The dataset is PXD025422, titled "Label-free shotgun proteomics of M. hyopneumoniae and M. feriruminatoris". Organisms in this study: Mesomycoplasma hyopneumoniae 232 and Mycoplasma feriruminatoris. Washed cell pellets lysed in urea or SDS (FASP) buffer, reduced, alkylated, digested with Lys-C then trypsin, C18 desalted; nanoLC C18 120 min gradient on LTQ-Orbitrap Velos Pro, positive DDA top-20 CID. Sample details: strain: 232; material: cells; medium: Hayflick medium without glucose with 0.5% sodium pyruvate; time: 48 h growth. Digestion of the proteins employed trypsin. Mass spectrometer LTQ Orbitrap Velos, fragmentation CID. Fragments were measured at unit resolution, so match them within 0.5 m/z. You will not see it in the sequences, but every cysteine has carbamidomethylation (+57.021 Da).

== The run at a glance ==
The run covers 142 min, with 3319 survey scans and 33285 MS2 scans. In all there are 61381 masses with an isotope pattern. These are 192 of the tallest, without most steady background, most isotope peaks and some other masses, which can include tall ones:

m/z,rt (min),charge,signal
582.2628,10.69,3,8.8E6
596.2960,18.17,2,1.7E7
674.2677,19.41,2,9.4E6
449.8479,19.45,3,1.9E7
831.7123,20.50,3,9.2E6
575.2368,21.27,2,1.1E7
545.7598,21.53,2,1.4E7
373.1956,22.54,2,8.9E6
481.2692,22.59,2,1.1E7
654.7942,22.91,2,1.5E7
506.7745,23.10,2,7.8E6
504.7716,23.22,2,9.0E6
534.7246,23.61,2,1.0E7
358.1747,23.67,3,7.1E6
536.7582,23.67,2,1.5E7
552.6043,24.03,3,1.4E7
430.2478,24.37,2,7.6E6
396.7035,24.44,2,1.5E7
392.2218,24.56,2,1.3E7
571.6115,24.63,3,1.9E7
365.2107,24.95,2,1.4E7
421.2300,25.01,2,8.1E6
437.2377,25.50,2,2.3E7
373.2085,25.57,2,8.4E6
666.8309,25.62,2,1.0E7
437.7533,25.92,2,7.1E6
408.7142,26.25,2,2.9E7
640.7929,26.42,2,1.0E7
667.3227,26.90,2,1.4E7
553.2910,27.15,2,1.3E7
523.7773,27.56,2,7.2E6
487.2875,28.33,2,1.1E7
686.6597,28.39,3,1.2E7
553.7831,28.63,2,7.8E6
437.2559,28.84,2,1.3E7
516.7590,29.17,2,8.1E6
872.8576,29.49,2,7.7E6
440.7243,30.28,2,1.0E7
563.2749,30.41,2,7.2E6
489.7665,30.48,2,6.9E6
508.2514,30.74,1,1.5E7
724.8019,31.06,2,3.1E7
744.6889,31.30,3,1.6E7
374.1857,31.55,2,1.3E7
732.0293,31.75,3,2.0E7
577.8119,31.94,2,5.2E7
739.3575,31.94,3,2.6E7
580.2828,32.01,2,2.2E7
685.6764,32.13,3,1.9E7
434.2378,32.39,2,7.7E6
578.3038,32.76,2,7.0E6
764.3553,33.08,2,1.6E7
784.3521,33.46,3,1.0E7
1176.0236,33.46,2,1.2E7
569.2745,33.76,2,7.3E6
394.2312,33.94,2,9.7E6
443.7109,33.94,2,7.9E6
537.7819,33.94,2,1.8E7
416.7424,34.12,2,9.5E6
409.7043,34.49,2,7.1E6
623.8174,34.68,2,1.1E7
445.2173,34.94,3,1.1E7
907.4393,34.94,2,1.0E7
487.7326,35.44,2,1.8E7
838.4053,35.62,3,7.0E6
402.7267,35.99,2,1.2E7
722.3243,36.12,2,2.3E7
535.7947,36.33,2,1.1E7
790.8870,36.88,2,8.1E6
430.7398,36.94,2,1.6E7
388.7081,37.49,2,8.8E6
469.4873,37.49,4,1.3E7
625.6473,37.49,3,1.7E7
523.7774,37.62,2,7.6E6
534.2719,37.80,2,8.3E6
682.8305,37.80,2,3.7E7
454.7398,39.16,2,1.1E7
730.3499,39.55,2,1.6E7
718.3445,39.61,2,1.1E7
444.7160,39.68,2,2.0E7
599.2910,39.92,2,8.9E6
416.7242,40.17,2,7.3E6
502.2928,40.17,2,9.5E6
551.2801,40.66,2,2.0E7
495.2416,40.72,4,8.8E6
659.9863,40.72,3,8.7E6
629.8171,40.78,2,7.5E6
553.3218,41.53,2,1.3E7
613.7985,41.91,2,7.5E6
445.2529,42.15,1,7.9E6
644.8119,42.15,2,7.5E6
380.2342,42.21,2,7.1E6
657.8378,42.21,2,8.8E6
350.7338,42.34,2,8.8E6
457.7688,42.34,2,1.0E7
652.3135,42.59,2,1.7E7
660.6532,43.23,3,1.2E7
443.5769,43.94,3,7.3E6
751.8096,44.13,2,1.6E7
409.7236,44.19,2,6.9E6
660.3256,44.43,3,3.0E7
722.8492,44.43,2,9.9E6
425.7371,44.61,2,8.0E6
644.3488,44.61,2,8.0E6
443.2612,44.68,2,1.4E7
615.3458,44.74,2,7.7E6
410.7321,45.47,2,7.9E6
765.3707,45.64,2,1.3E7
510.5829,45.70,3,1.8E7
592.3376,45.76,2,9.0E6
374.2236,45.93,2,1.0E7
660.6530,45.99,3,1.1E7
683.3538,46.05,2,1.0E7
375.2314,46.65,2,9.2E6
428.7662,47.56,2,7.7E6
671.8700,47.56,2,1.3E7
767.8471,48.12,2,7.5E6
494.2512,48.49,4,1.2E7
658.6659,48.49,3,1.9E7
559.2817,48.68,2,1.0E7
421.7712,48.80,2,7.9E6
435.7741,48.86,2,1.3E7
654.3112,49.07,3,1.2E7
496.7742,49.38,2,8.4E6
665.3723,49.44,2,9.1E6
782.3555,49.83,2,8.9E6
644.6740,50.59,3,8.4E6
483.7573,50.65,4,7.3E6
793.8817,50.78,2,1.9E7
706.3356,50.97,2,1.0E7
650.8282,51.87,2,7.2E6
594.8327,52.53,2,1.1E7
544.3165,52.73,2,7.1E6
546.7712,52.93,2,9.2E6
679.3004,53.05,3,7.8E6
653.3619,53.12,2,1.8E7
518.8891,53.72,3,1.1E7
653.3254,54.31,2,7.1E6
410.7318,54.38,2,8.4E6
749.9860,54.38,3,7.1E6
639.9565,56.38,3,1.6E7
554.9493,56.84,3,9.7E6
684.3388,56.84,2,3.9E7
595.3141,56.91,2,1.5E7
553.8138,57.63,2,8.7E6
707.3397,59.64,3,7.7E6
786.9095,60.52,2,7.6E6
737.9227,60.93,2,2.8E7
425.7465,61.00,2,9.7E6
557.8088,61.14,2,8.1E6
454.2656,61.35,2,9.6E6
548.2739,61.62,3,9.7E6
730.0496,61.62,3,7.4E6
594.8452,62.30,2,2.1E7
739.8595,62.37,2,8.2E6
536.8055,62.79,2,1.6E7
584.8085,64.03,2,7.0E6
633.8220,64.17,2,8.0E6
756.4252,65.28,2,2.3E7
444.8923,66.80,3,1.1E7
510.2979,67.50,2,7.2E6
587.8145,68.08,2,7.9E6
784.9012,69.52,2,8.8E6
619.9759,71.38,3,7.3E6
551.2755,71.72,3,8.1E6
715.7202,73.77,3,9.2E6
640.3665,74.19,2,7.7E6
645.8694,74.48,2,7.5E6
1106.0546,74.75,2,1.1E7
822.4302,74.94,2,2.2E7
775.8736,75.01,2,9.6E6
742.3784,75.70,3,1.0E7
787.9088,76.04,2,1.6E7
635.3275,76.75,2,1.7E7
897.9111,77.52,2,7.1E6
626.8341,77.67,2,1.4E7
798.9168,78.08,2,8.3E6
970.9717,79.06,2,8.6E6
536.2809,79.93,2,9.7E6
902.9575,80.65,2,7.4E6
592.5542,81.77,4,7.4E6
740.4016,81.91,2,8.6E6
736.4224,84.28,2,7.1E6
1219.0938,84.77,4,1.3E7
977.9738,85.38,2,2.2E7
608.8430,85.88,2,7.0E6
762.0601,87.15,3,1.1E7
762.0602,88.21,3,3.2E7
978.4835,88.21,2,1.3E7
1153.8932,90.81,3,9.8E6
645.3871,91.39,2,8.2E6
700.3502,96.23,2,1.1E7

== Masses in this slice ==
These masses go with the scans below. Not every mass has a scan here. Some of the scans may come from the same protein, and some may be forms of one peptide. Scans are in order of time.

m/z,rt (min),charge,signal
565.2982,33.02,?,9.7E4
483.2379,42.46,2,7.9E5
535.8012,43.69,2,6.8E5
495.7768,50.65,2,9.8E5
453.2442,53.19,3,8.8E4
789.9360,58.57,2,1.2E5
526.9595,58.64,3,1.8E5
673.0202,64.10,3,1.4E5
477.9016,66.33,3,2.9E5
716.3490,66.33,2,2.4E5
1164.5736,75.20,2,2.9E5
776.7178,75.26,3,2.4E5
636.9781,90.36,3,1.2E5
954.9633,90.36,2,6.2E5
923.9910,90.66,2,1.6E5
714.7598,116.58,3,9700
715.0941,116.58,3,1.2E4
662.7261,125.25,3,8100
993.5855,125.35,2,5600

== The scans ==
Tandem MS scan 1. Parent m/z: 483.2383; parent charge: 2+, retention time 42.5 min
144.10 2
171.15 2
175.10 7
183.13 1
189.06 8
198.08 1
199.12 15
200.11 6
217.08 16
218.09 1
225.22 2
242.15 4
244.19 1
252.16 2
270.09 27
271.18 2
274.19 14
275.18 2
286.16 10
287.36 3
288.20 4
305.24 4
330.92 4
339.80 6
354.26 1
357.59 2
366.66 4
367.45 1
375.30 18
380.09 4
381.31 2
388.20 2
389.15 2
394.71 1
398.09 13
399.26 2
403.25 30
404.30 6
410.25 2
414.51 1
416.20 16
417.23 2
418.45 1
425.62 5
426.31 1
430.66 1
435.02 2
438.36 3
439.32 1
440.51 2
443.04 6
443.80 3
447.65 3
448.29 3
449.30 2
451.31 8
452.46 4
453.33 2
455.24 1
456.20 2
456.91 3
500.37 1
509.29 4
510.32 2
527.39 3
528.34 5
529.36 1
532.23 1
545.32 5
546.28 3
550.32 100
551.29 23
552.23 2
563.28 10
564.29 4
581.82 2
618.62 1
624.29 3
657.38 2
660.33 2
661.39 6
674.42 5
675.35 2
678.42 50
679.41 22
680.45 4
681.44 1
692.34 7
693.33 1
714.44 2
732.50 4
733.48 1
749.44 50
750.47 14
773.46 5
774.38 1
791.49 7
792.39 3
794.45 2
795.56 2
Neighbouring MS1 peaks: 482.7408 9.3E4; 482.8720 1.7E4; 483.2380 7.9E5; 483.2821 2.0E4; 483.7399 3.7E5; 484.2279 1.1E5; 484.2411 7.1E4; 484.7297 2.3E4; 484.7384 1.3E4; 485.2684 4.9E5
Plausible peptides:
* DTAQFEVR, 0.99
Annotation: y1 at 175.10, a2 at 189.06, b2-H2O at 199.12, b2 at 217.08, b3-H2O at 270.09, y2 at 274.19, b3 at 288.20, y6^2+ at 375.30, a4 at 388.20, y3 at 403.25, y3 isotope at 404.30, b4 at 416.20, b4 isotope at 417.23, b5-H2O at 545.32, y4 at 550.32, y4 isotope at 551.29, b5 at 563.28, b5 isotope at 564.29, y5-H2O at 660.33, y5-NH3 at 661.39, y5 at 678.42, y5 isotope at 679.41, b6 at 692.34, b6 isotope at 693.33, y6 at 749.44, y6 isotope at 750.47, b7-H2O at 773.46, b7 at 791.49, b7 isotope at 792.39

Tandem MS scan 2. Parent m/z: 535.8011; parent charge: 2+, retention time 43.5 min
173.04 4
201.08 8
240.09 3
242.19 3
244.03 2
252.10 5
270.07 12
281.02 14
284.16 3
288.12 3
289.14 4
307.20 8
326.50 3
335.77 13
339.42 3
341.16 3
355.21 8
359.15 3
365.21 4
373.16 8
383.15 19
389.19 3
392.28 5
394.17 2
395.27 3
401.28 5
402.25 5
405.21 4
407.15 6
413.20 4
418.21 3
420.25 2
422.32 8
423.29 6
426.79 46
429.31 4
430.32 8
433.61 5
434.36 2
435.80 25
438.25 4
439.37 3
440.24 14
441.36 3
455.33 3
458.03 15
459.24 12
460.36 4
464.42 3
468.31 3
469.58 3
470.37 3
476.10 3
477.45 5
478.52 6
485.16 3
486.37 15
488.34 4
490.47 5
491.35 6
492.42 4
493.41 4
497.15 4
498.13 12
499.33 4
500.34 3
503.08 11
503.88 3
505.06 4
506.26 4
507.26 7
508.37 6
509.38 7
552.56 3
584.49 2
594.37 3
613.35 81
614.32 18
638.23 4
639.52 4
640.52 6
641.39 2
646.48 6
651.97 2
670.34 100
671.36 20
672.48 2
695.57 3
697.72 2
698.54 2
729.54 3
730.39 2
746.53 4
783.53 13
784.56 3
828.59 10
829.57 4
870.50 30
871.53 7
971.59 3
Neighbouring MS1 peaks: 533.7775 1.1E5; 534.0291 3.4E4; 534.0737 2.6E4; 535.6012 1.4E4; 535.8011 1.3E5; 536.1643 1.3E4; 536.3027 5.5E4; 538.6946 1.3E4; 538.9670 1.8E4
Plausible peptides:
* VTSLGPGGLNR, 0.99
Annotation: b2 at 201.08, b3-H2O at 270.07, b3 at 288.12, y2 at 289.14, y6^2+ at 307.20, y7^2+ at 335.77, b4-H2O at 383.15, b4 at 401.28, y3 at 402.25, y9-H2O^2+ at 426.79, y9^2+ at 435.80, b5-H2O at 440.24, b5-H2O isotope at 441.36, y4 at 459.24, y4 isotope at 460.36, y10^2+ at 486.37, b7-H2O at 594.37, y6 at 613.35, y6 isotope at 614.32, y7 at 670.34, y7 isotope at 671.36, y8 at 783.53, y8 isotope at 784.56, y9 at 870.50, y9 isotope at 871.53, y10 at 971.59

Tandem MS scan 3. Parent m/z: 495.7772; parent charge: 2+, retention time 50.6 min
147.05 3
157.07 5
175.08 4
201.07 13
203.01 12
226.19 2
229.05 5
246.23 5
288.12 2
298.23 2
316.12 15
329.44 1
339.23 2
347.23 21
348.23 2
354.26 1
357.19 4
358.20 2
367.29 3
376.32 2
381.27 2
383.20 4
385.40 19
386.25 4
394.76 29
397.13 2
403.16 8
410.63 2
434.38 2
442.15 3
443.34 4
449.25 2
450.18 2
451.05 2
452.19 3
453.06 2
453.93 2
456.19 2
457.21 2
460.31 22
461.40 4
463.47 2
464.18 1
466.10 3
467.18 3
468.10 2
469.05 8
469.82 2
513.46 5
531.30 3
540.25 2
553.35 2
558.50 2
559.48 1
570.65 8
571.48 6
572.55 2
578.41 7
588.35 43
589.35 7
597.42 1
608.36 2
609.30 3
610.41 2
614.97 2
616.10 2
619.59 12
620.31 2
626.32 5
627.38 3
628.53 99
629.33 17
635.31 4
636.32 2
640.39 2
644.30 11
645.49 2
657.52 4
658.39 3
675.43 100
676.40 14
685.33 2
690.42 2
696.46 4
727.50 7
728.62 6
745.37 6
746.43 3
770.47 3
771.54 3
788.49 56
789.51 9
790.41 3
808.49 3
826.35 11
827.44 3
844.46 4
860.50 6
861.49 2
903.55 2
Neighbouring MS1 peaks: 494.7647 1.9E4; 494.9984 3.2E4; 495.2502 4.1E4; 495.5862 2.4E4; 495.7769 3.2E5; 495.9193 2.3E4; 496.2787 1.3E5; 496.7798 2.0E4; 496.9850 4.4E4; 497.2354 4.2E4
Plausible peptides:
* SDLSQLTVK, 0.99
Annotation: y1 at 147.05, a2 at 175.08, b2 at 203.01, y2 at 246.23, a3 at 288.12, b3 at 316.12, y3 at 347.23, y7^2+ at 394.76, b4 at 403.16, y4 at 460.31, y4 isotope at 461.40, b5 at 531.30, y5 at 588.35, y5 isotope at 589.35, b6-H2O at 626.32, b6 at 644.30, b6 isotope at 645.49, y6 at 675.43, y6 isotope at 676.40, b7 at 745.37, b7 isotope at 746.43, y7-H2O at 770.47, y7 at 788.49, y7 isotope at 789.51, b8-H2O at 826.35, b8 at 844.46, y8 at 903.55

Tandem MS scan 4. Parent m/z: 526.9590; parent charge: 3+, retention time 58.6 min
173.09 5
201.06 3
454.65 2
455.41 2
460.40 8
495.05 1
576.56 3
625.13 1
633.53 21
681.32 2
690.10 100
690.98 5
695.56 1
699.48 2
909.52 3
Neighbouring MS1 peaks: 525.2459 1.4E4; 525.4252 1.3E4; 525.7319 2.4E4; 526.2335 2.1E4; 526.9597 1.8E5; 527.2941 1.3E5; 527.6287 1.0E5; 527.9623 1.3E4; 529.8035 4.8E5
Plausible peptides:
* SIINNKPIYNQFK, 0.90
Annotation: a2 at 173.09, b2 at 201.06, y11^3+ at 460.40, y9^2+ at 576.56, y10^2+ at 633.53, y11^2+ at 690.10, y5 at 699.48, y7 at 909.52

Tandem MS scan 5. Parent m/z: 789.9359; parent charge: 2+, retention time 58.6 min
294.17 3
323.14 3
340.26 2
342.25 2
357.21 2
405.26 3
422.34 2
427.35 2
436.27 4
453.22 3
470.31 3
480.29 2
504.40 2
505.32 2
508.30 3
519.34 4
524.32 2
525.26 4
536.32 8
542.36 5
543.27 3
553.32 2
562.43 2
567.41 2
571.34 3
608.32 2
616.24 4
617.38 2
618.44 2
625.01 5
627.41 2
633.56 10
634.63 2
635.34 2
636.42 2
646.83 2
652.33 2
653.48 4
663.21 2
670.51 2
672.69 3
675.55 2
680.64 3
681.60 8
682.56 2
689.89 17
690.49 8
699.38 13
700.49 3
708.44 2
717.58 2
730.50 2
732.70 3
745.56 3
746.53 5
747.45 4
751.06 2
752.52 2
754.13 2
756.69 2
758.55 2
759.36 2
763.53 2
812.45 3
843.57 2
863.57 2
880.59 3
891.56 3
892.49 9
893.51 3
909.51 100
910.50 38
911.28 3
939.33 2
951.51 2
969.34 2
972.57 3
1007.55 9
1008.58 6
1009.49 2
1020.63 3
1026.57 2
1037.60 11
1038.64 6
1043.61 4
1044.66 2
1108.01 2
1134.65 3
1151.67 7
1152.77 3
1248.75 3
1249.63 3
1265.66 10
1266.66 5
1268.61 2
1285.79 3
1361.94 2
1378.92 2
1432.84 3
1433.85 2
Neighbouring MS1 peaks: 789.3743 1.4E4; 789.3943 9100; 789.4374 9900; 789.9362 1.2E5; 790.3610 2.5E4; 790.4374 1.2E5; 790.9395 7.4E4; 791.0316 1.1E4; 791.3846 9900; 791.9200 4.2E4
The same neutral mass as scan 4, at another charge and at about the same time. The peaks in common include that scan's y5, y7, y10^2+ and y11^2+.
Plausible peptides:
* SIINNKPIYNQFK, 0.99
Annotation: y2 at 294.17, y3-NH3 at 405.26, b5-NH3 at 525.26, y4 at 536.32, b5 at 542.36, y10^2+ at 633.56, b6-NH3 at 653.48, b6 at 670.51, y11^2+ at 689.89, y5 at 699.38, y5 isotope at 700.49, y12^2+ at 746.53, y6 at 812.45, b8 at 880.59, y7-NH3 at 892.49, y7-NH3 isotope at 893.51, y7 at 909.51, y7 isotope at 910.50, y8-NH3 at 1020.63, b9-NH3 at 1026.57, y8 at 1037.60, y8 isotope at 1038.64, b9 at 1043.61, b9 isotope at 1044.66, y9-NH3 at 1134.65, y9 at 1151.67, y9 isotope at 1152.77, y10-NH3 at 1248.75, y10-NH3 isotope at 1249.63, y10 at 1265.66, y10 isotope at 1266.66, b11 at 1285.79, y11 at 1378.92, b12 at 1432.84, b12 isotope at 1433.85

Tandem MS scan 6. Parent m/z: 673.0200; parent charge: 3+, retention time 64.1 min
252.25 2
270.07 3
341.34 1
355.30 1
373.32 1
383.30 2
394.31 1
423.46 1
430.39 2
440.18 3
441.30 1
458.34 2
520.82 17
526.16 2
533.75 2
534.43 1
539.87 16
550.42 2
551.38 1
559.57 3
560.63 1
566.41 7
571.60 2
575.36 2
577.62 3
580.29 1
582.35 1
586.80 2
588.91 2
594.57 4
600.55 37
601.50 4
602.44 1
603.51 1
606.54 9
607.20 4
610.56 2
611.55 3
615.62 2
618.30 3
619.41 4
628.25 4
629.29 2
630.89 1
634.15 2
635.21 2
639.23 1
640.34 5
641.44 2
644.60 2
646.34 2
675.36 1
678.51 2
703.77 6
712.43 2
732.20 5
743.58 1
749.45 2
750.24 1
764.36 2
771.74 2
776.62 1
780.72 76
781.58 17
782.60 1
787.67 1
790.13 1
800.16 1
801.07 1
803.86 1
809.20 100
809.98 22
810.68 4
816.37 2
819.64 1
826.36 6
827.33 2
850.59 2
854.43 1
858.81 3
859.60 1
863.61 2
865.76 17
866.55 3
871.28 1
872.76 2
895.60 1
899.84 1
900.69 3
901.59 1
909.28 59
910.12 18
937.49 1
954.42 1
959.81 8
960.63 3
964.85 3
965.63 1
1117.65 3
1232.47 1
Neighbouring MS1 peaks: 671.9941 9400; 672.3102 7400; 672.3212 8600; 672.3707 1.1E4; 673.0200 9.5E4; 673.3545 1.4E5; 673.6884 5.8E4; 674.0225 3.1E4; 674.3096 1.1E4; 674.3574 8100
Against scan 2, this peptide measures about 946.45 Da heavier. Moved by the same mass, divided by the ion's charge: that scan's y6^2+ to 780.72 (y14^2+ here), y7^2+ to 809.20 (y15^2+ here), y9^2+ to 909.28 (y17^2+ here).
Plausible peptides:
* VTSLGPGGLNRDTAQFEVR, 0.99
Annotation: b3-H2O at 270.07, y14^3+ at 520.82, y15^3+ at 539.87, y4 at 550.42, y17-H2O^3+ at 600.55, y17^3+ at 606.54, y10^2+ at 618.30, y6 at 749.45, y14^2+ at 780.72, y15^2+ at 809.20, y16^2+ at 865.76, y17^2+ at 909.28

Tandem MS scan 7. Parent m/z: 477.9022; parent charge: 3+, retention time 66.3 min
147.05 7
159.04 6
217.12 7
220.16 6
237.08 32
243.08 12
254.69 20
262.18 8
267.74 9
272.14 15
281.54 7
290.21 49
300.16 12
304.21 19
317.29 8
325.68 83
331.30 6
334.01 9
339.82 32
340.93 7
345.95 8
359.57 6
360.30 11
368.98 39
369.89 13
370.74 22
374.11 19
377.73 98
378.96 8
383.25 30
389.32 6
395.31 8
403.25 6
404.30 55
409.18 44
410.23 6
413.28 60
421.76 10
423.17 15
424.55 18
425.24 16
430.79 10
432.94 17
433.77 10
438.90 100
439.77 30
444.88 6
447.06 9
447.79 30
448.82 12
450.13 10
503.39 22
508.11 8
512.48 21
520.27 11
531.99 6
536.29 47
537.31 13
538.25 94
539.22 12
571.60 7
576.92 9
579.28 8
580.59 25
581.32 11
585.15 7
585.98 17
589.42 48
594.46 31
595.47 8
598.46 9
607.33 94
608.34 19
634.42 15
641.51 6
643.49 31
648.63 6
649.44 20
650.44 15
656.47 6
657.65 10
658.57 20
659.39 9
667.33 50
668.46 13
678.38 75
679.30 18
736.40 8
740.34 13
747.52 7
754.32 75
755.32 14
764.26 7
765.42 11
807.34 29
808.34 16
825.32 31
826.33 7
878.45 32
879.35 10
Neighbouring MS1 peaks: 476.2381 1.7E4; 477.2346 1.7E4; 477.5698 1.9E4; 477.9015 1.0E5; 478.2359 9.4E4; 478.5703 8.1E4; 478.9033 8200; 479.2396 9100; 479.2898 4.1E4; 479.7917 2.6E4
Plausible peptides:
* VHWLAASEEFDK, 0.99
Annotation: y1 at 147.05, imm(W) at 159.04, b2 at 237.08, y2 at 262.18, b5^2+ at 304.21, b6^2+ at 339.82, y6^2+ at 377.73, b7^2+ at 383.25, a3 at 395.31, y3 at 409.18, y3 isotope at 410.23, y7^2+ at 413.28, b3 at 423.17, b8^2+ at 447.79, b9-H2O^2+ at 503.39, b9^2+ at 512.48, y4-H2O at 520.27, b4 at 536.29, b4 isotope at 537.31, y4 at 538.25, y4 isotope at 539.22, b10-H2O^2+ at 576.92, b10^2+ at 585.98, y10^2+ at 598.46, b5 at 607.33, b5 isotope at 608.34, b11-H2O^2+ at 634.42, b11^2+ at 643.49, y5 at 667.33, y5 isotope at 668.46, b6 at 678.38, b6 isotope at 679.30, y6 at 754.32, y6 isotope at 755.32, b7 at 765.42, y7 at 825.32, y7 isotope at 826.33

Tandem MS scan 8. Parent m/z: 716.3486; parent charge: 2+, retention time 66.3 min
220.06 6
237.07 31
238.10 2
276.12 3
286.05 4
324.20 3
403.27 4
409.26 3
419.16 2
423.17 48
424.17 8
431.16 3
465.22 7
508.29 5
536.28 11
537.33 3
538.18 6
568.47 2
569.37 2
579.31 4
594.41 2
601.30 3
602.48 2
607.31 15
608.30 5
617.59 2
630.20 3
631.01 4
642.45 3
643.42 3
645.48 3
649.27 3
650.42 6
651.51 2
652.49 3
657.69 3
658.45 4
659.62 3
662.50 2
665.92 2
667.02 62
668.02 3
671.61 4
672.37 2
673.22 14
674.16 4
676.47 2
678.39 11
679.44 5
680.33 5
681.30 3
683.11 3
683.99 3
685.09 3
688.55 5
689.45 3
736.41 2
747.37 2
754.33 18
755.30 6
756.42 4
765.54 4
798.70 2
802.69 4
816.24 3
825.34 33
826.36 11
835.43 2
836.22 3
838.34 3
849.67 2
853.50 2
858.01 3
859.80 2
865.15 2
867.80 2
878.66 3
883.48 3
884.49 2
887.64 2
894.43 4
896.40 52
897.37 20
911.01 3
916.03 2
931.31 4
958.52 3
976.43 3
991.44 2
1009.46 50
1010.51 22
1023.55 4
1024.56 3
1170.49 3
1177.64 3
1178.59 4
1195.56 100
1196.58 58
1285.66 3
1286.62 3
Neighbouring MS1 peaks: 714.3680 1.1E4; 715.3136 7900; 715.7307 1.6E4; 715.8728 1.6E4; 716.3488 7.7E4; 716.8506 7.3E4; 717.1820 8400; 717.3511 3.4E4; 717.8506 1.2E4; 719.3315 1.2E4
The same neutral mass as scan 7, at another charge and at about the same time. The peaks in common include that scan's b3, b4, b5, b6, y3, y4, y6 and y7.
Plausible peptides:
* VHWLAASEEFDK, 0.99
Annotation: b2 at 237.07, y3 at 409.26, b3 at 423.17, b3 isotope at 424.17, a4 at 508.29, b4 at 536.28, b4 isotope at 537.33, y4 at 538.18, a5 at 579.31, b5 at 607.31, b5 isotope at 608.30, y5-H2O at 649.27, y11^2+ at 667.02, b6 at 678.39, b6 isotope at 679.44, b7-H2O at 747.37, y6 at 754.33, y6 isotope at 755.30, y7 at 825.34, y7 isotope at 826.36, b8 at 894.43, y8 at 896.40, y8 isotope at 897.37, y9-H2O at 991.44, y9 at 1009.46, y9 isotope at 1010.51, b9 at 1023.55, b9 isotope at 1024.56, b10 at 1170.49, y10 at 1195.56, y10 isotope at 1196.58, b11 at 1285.66, b11 isotope at 1286.62

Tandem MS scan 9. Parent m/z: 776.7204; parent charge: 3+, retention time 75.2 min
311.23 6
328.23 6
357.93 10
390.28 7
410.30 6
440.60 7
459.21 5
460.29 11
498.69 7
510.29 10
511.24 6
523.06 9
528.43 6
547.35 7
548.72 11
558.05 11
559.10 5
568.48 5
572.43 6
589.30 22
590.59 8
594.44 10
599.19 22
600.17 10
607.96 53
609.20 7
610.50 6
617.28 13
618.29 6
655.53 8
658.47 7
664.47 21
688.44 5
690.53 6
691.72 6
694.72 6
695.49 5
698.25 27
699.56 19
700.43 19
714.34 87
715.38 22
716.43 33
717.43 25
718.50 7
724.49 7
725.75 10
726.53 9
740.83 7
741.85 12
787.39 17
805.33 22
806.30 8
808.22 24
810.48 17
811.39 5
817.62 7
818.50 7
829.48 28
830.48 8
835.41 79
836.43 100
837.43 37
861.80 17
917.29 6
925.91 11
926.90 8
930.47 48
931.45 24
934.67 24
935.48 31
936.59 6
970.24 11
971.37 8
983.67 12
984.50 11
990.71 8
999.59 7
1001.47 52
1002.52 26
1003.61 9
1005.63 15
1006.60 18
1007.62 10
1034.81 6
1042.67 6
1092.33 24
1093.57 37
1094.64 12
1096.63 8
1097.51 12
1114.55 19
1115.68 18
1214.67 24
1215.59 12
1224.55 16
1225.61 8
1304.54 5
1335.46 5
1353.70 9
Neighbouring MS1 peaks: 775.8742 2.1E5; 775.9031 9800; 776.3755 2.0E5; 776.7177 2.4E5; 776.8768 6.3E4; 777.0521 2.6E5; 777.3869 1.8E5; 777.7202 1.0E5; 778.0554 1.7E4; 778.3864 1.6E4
Plausible peptides:
* SMLQESEPVNVIATDPNLNEK, 0.99
Annotation: y6^2+ at 357.93, y3 at 390.28, b4 at 460.29, y10^2+ at 558.05, b5 at 589.30, b11^2+ at 607.96, y5 at 617.28, y5 isotope at 618.29, y12^2+ or b12^2+ at 664.47, y6 at 714.34, y6 isotope at 715.38, b7-H2O at 787.39, b7 at 805.33, b7 isotope at 806.30, b15^2+ at 808.22, y7 at 829.48, y7 isotope at 830.48, y8 at 930.47, y8 isotope at 931.45, b18^2+ at 970.24, y9 or b9 at 1001.47, y10 at 1114.55, b11 at 1214.67, b11 isotope at 1215.59

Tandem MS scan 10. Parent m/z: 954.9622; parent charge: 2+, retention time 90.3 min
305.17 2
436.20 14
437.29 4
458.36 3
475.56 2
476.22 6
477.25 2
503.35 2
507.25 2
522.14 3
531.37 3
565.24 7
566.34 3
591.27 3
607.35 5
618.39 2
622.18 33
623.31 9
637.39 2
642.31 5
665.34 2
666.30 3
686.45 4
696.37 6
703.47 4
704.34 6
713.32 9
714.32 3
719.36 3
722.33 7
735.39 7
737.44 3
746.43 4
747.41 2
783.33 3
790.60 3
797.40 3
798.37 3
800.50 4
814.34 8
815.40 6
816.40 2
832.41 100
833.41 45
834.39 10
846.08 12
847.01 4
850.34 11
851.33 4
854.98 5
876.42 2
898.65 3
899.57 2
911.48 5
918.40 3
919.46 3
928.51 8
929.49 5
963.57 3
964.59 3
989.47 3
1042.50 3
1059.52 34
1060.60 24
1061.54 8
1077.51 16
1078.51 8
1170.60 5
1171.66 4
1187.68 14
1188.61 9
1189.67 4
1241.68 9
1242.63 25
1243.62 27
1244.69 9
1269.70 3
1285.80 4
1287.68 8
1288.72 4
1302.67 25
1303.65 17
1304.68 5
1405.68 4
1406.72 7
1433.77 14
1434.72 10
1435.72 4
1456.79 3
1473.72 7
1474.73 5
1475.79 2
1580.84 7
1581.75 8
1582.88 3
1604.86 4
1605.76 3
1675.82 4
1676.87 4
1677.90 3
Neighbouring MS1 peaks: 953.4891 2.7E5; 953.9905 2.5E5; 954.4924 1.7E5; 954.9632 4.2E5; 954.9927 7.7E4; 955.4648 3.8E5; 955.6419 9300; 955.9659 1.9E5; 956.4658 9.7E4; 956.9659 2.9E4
Plausible peptides:
* LSQFMDQINPLGEMASK, 0.99
Annotation: y3 at 305.17, y4 at 436.20, y4 isotope at 437.29, b4-H2O at 458.36, b4 at 476.22, b4 isotope at 477.25, y5 at 565.24, y5 isotope at 566.34, b5 at 607.35, y6 at 622.18, y6 isotope at 623.31, b6-H2O at 704.34, b6 at 722.33, y7 at 735.39, y8-H2O at 814.34, y8 at 832.41, y8 isotope at 833.41, y15-H2O^2+ at 846.08, b7 at 850.34, b7 isotope at 851.33, y9-H2O at 928.51, b8 at 963.57, y10-NH3 at 1042.50, y10 at 1059.52, y10 isotope at 1060.60, b9 at 1077.51, b9 isotope at 1078.51, y11-NH3 at 1170.60, y11-NH3 isotope at 1171.66, y11 at 1187.68, y11 isotope at 1188.61, b11-H2O at 1269.70, b11 at 1287.68, b11 isotope at 1288.72, y12 at 1302.67, y12 isotope at 1303.65, y13 at 1433.77, y13 isotope at 1434.72, b13 at 1473.72, b13 isotope at 1474.73, y14 at 1580.84, y14 isotope at 1581.75, b14 at 1604.86, b14 isotope at 1605.76, b15 at 1675.82, b15 isotope at 1676.87

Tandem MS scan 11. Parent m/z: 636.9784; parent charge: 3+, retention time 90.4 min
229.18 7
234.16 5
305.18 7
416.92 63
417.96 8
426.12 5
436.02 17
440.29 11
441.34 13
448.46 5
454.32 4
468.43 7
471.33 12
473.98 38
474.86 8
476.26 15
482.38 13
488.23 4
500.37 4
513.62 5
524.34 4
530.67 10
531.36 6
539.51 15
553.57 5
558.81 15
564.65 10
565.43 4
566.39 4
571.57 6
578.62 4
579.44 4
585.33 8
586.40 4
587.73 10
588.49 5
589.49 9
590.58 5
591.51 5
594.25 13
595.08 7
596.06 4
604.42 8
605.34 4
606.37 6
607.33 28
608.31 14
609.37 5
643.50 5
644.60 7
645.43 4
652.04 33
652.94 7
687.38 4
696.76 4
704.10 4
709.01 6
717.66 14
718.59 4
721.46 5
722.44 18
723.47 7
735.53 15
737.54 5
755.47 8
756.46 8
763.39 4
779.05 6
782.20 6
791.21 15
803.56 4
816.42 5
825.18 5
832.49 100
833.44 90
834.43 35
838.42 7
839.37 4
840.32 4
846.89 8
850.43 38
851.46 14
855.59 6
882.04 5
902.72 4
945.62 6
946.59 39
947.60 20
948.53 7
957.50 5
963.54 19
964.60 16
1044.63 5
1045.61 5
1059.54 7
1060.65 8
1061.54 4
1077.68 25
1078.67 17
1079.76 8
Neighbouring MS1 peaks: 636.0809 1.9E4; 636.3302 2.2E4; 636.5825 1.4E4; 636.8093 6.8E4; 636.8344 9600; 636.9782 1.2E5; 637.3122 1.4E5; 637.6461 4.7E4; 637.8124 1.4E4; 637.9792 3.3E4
The same neutral mass as scan 10, at another charge and at about the same time. Shared peaks include that scan's b5, b6, b7, b8, b9, y3, y7 and y8.
Plausible peptides:
* LSQFMDQINPLGEMASK, 0.99
Annotation: y2 at 234.16, y3 at 305.18, y8^2+ at 416.92, y9^2+ at 473.98, b4 at 476.26, b8^2+ at 482.38, y10^2+ or b9-H2O^2+ at 530.67, b9^2+ at 539.51, b10^2+ at 587.73, b5-H2O at 589.49, b5-H2O isotope at 590.58, y11^2+ at 594.25, b5 at 607.33, b5 isotope at 608.31, y12^2+ at 652.04, y13^2+ at 717.66, b6 at 722.44, b6 isotope at 723.47, y7 at 735.53, y14^2+ at 791.21, y8 at 832.49, b7 at 850.43, b7 isotope at 851.46, y9 at 946.59, y9 isotope at 947.60, b8 at 963.54, b9 at 1077.68, b9 isotope at 1078.67

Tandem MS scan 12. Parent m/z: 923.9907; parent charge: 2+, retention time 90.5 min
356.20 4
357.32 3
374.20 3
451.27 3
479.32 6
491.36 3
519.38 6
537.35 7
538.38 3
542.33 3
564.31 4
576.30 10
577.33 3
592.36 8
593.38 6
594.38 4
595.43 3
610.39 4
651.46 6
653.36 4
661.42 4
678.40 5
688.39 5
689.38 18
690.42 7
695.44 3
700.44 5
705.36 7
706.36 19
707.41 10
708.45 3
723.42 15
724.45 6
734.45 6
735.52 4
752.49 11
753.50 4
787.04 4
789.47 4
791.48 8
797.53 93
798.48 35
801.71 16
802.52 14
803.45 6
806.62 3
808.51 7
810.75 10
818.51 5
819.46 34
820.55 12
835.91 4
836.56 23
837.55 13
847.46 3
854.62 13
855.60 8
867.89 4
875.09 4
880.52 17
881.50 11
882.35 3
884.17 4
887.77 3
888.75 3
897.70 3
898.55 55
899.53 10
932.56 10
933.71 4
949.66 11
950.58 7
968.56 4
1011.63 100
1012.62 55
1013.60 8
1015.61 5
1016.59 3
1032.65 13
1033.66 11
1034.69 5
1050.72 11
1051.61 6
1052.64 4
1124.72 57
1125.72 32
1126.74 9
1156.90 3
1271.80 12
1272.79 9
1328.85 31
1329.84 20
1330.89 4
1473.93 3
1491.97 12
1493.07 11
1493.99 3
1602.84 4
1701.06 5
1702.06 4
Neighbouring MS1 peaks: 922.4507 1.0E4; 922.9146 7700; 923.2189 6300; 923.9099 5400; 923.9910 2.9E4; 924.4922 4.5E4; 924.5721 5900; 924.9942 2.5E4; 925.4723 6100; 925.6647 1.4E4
Plausible peptides:
* INQYGFIITPYYQVK, 0.99
Annotation: b3 at 356.20, y3 at 374.20, a4 at 491.36, y4 at 537.35, y4 isotope at 538.38, b5 at 576.30, b5 isotope at 577.33, a6 at 695.44, y5 at 700.44, b6-H2O at 705.36, b6-NH3 at 706.36, b6-NH3 isotope at 707.41, b6 at 723.42, b6 isotope at 724.45, y6 at 797.53, y6 isotope at 798.48, y13-H2O^2+ at 801.71, a7 at 808.51, y13^2+ at 810.75, b7-H2O at 818.51, b7-NH3 at 819.46, b7-NH3 isotope at 820.55, b7 at 836.56, b7 isotope at 837.55, y7-H2O at 880.52, y7 at 898.55, y7 isotope at 899.53, b8-NH3 at 932.56, b8-NH3 isotope at 933.71, b8 at 949.66, b8 isotope at 950.58, y8 at 1011.63, y8 isotope at 1012.62, b9-H2O at 1032.65, b9 at 1050.72, b9 isotope at 1051.61, y9 at 1124.72, y9 isotope at 1125.72, y10 at 1271.80, y10 isotope at 1272.79, y11 at 1328.85, y11 isotope at 1329.84, y12 at 1491.97, y12 isotope at 1493.07, y13-NH3 at 1602.84, b14 at 1701.06, b14 isotope at 1702.06

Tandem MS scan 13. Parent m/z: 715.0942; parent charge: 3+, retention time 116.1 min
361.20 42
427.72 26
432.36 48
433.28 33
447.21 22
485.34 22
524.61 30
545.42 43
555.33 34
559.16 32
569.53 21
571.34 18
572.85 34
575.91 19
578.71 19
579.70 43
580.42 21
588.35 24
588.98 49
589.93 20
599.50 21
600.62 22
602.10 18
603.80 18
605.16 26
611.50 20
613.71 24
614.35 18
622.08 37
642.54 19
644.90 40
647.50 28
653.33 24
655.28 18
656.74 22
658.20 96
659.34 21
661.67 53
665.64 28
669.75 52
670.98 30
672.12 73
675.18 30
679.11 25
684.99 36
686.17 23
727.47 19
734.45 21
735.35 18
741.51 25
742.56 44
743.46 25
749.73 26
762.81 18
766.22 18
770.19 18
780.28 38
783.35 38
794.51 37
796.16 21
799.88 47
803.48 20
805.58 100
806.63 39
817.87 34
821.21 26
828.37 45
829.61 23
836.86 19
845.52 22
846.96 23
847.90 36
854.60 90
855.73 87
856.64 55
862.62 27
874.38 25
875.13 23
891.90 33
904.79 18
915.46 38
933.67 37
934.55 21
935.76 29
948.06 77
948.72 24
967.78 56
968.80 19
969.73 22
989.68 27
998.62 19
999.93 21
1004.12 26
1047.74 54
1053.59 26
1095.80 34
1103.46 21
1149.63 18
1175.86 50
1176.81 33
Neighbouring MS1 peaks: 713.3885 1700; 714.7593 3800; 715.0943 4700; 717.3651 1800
Plausible peptides:
* RIVSVGELLQNQFLIALTK selected as M+1, 0.99
Annotation: y3 at 361.20, y4 at 432.36, y9^2+ at 524.61, y5 at 545.42, y10^2+ at 588.35, y11^2+ at 644.90, b12^2+ at 669.75, b7 at 741.51, y13^2+ at 766.22, y14^2+ at 794.51, b14^2+ at 799.88, y7 at 805.58, y7 isotope at 806.63, b8 at 854.60, b16^2+ at 891.90, y8 at 933.67, y8 isotope at 934.55, b17^2+ at 948.06, b18^2+ at 998.62, y9 at 1047.74, b10 at 1095.80, y10 at 1175.86, y10 isotope at 1176.81

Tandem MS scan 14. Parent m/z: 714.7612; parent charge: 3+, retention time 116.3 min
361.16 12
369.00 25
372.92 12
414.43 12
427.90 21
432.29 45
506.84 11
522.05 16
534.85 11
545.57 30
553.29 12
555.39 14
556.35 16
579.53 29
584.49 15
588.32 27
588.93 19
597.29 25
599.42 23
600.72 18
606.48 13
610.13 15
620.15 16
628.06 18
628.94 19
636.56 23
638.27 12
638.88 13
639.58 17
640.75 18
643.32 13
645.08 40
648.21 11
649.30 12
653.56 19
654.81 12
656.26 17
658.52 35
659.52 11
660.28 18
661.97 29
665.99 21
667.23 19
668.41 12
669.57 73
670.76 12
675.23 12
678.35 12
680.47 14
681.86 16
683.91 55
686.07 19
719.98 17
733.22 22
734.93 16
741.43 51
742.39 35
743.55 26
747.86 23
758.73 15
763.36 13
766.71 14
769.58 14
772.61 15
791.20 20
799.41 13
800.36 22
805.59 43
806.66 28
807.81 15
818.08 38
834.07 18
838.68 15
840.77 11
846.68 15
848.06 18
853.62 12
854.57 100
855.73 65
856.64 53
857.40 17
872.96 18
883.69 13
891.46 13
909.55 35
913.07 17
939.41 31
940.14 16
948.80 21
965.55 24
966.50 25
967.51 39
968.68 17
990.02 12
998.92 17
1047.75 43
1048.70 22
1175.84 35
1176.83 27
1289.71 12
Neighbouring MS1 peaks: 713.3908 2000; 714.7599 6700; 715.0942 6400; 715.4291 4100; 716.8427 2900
Plausible peptides:
* RIVSVGELLQNQFLIALTK, 0.99
Annotation: y3 at 361.16, b8^2+ at 427.90, y4 at 432.29, y5 at 545.57, b5 at 555.39, y10^2+ at 588.32, y11^2+ at 645.08, y6 at 658.52, y6 isotope at 659.52, b12^2+ at 669.57, b7 at 741.43, y7 at 805.59, y7 isotope at 806.66, b8 at 854.57, b8 isotope at 855.73, b9 at 967.51, b9 isotope at 968.68, b18^2+ at 998.92, y9 at 1047.75, y9 isotope at 1048.70, y10 at 1175.84, y10 isotope at 1176.83

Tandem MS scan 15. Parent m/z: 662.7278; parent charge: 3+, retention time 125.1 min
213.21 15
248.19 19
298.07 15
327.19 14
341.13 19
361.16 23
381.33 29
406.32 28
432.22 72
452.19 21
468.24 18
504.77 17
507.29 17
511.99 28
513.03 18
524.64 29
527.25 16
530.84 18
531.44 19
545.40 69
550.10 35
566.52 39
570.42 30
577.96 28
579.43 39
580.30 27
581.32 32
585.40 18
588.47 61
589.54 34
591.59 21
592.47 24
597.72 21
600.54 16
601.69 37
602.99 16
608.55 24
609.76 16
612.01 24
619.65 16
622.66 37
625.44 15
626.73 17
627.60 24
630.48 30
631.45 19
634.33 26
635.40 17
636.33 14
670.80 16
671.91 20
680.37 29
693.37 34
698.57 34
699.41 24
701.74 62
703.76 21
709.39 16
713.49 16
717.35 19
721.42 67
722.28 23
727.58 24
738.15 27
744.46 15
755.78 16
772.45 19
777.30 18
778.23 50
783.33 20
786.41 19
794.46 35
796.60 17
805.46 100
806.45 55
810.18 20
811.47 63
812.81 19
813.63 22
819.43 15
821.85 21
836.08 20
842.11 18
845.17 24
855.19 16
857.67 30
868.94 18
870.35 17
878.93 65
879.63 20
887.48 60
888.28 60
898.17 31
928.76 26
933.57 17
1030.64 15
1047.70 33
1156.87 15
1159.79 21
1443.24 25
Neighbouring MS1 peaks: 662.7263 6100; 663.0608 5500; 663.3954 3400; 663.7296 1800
Against scan 14, the neutral mass is about 156.10 Da lighter. The peaks in common include that scan's y3, y4, y5, y7, y9 and y10^2+. Shifted by that mass, divided by the ion's charge: that scan's b7 to 585.40 (b6 here), b8 to 698.57 (b7 here), b9 to 811.47 (b8 here), b12^2+ to 591.59 (b11^2+ here).
Plausible peptides:
* IVSVGELLQNQFLIALTK, 0.99
Annotation: b2 at 213.21, y2 at 248.19, y3 at 361.16, b4-H2O at 381.33, y4 at 432.22, y9^2+ at 524.64, b10^2+ or y5-H2O at 527.25, y5 at 545.40, b6 at 585.40, y10^2+ at 588.47, b11^2+ at 591.59, b7-H2O at 680.37, b7 at 698.57, y12^2+ at 701.74, b13^2+ at 721.42, b14^2+ at 778.23, y14^2+ at 794.46, y7 at 805.46, y7 isotope at 806.45, b8 at 811.47, b15^2+ at 813.63, b16^2+ at 870.35, y16^2+ at 887.48, y8 at 933.57, y9 at 1047.70

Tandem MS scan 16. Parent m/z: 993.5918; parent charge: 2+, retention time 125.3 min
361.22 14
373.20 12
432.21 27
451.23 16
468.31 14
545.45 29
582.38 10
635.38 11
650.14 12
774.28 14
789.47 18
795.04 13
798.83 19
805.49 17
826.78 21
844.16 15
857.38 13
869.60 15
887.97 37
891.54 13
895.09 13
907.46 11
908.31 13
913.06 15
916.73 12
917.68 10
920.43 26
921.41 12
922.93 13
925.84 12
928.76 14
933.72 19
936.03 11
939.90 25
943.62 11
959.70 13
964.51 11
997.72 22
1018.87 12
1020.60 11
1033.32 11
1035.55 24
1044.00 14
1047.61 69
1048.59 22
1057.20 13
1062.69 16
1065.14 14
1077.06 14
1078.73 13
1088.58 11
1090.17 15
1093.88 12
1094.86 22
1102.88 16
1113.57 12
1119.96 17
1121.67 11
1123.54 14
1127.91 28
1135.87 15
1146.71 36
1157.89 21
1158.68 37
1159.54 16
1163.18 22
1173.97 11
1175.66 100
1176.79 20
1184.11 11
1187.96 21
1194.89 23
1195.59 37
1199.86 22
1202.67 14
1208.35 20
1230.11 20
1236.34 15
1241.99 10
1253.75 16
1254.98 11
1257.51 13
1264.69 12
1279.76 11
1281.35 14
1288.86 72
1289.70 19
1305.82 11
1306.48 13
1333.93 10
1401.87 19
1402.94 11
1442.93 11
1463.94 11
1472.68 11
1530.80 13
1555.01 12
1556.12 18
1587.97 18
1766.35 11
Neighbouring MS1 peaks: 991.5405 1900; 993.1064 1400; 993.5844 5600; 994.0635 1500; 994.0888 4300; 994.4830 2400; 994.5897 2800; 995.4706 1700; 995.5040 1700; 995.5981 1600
The same neutral mass as scan 15, at another charge and at about the same time. Recurring here: scan 15's y3, y4, y5, y7, y8, y9 and y16^2+.
Plausible peptides:
* IVSVGELLQNQFLIALTK, 0.90
Annotation: y3 at 361.22, y4 at 432.21, y5 at 545.45, y7 at 805.49, y15^2+ at 844.16, y16^2+ at 887.97, y8 at 933.72, b10-H2O at 1035.55, y9 at 1047.61, y9 isotope at 1048.59, y10-NH3 at 1158.68, y10-NH3 isotope at 1159.54, y10 at 1175.66, y10 isotope at 1176.79, y11 at 1288.86, y11 isotope at 1289.70, y12 at 1401.87, y12 isotope at 1402.94, y13 at 1530.80, b14 at 1555.01, y14 at 1587.97

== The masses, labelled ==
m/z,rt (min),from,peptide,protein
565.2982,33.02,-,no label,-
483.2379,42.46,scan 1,DTAQFEVR,rpoB
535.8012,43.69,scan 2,VTSLGPGGLNR,rpoB
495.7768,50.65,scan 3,SDLSQLTVK,rpoB
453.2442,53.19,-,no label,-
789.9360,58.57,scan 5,SIINNKPIYNQFK,rpoB
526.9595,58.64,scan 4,SIINNKPIYNQFK,rpoB
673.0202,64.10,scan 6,VTSLGPGGLNRDTAQFEVR,rpoB
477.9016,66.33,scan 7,VHWLAASEEFDK,rpoB
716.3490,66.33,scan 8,VHWLAASEEFDK,rpoB
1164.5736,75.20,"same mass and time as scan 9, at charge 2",SMLQESEPVNVIATDPNLNEK,rpoB
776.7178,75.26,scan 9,SMLQESEPVNVIATDPNLNEK,rpoB
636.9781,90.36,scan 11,LSQFMDQINPLGEMASK,rpoB
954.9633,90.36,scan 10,LSQFMDQINPLGEMASK,rpoB
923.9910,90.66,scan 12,INQYGFIITPYYQVK,rpoB
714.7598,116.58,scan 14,RIVSVGELLQNQFLIALTK,rpoB
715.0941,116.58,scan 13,RIVSVGELLQNQFLIALTK selected as M+1,rpoB
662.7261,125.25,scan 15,IVSVGELLQNQFLIALTK,rpoB
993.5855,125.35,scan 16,IVSVGELLQNQFLIALTK,rpoB

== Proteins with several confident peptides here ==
- Scans 1, 2, 3, 4, 5, 6, 7, 8, 9, 10, 11, 12, 13, 14, 15 and 16: 11 peptides of DNA-directed RNA polymerase subunit beta (rpoB, Q5ZZS1, Mesomycoplasma hyopneumoniae). These scans cover residues 380-400, 434-452, 465-486, 494-510, 513-531, 564-578 and 587-598 of its 1220 residues.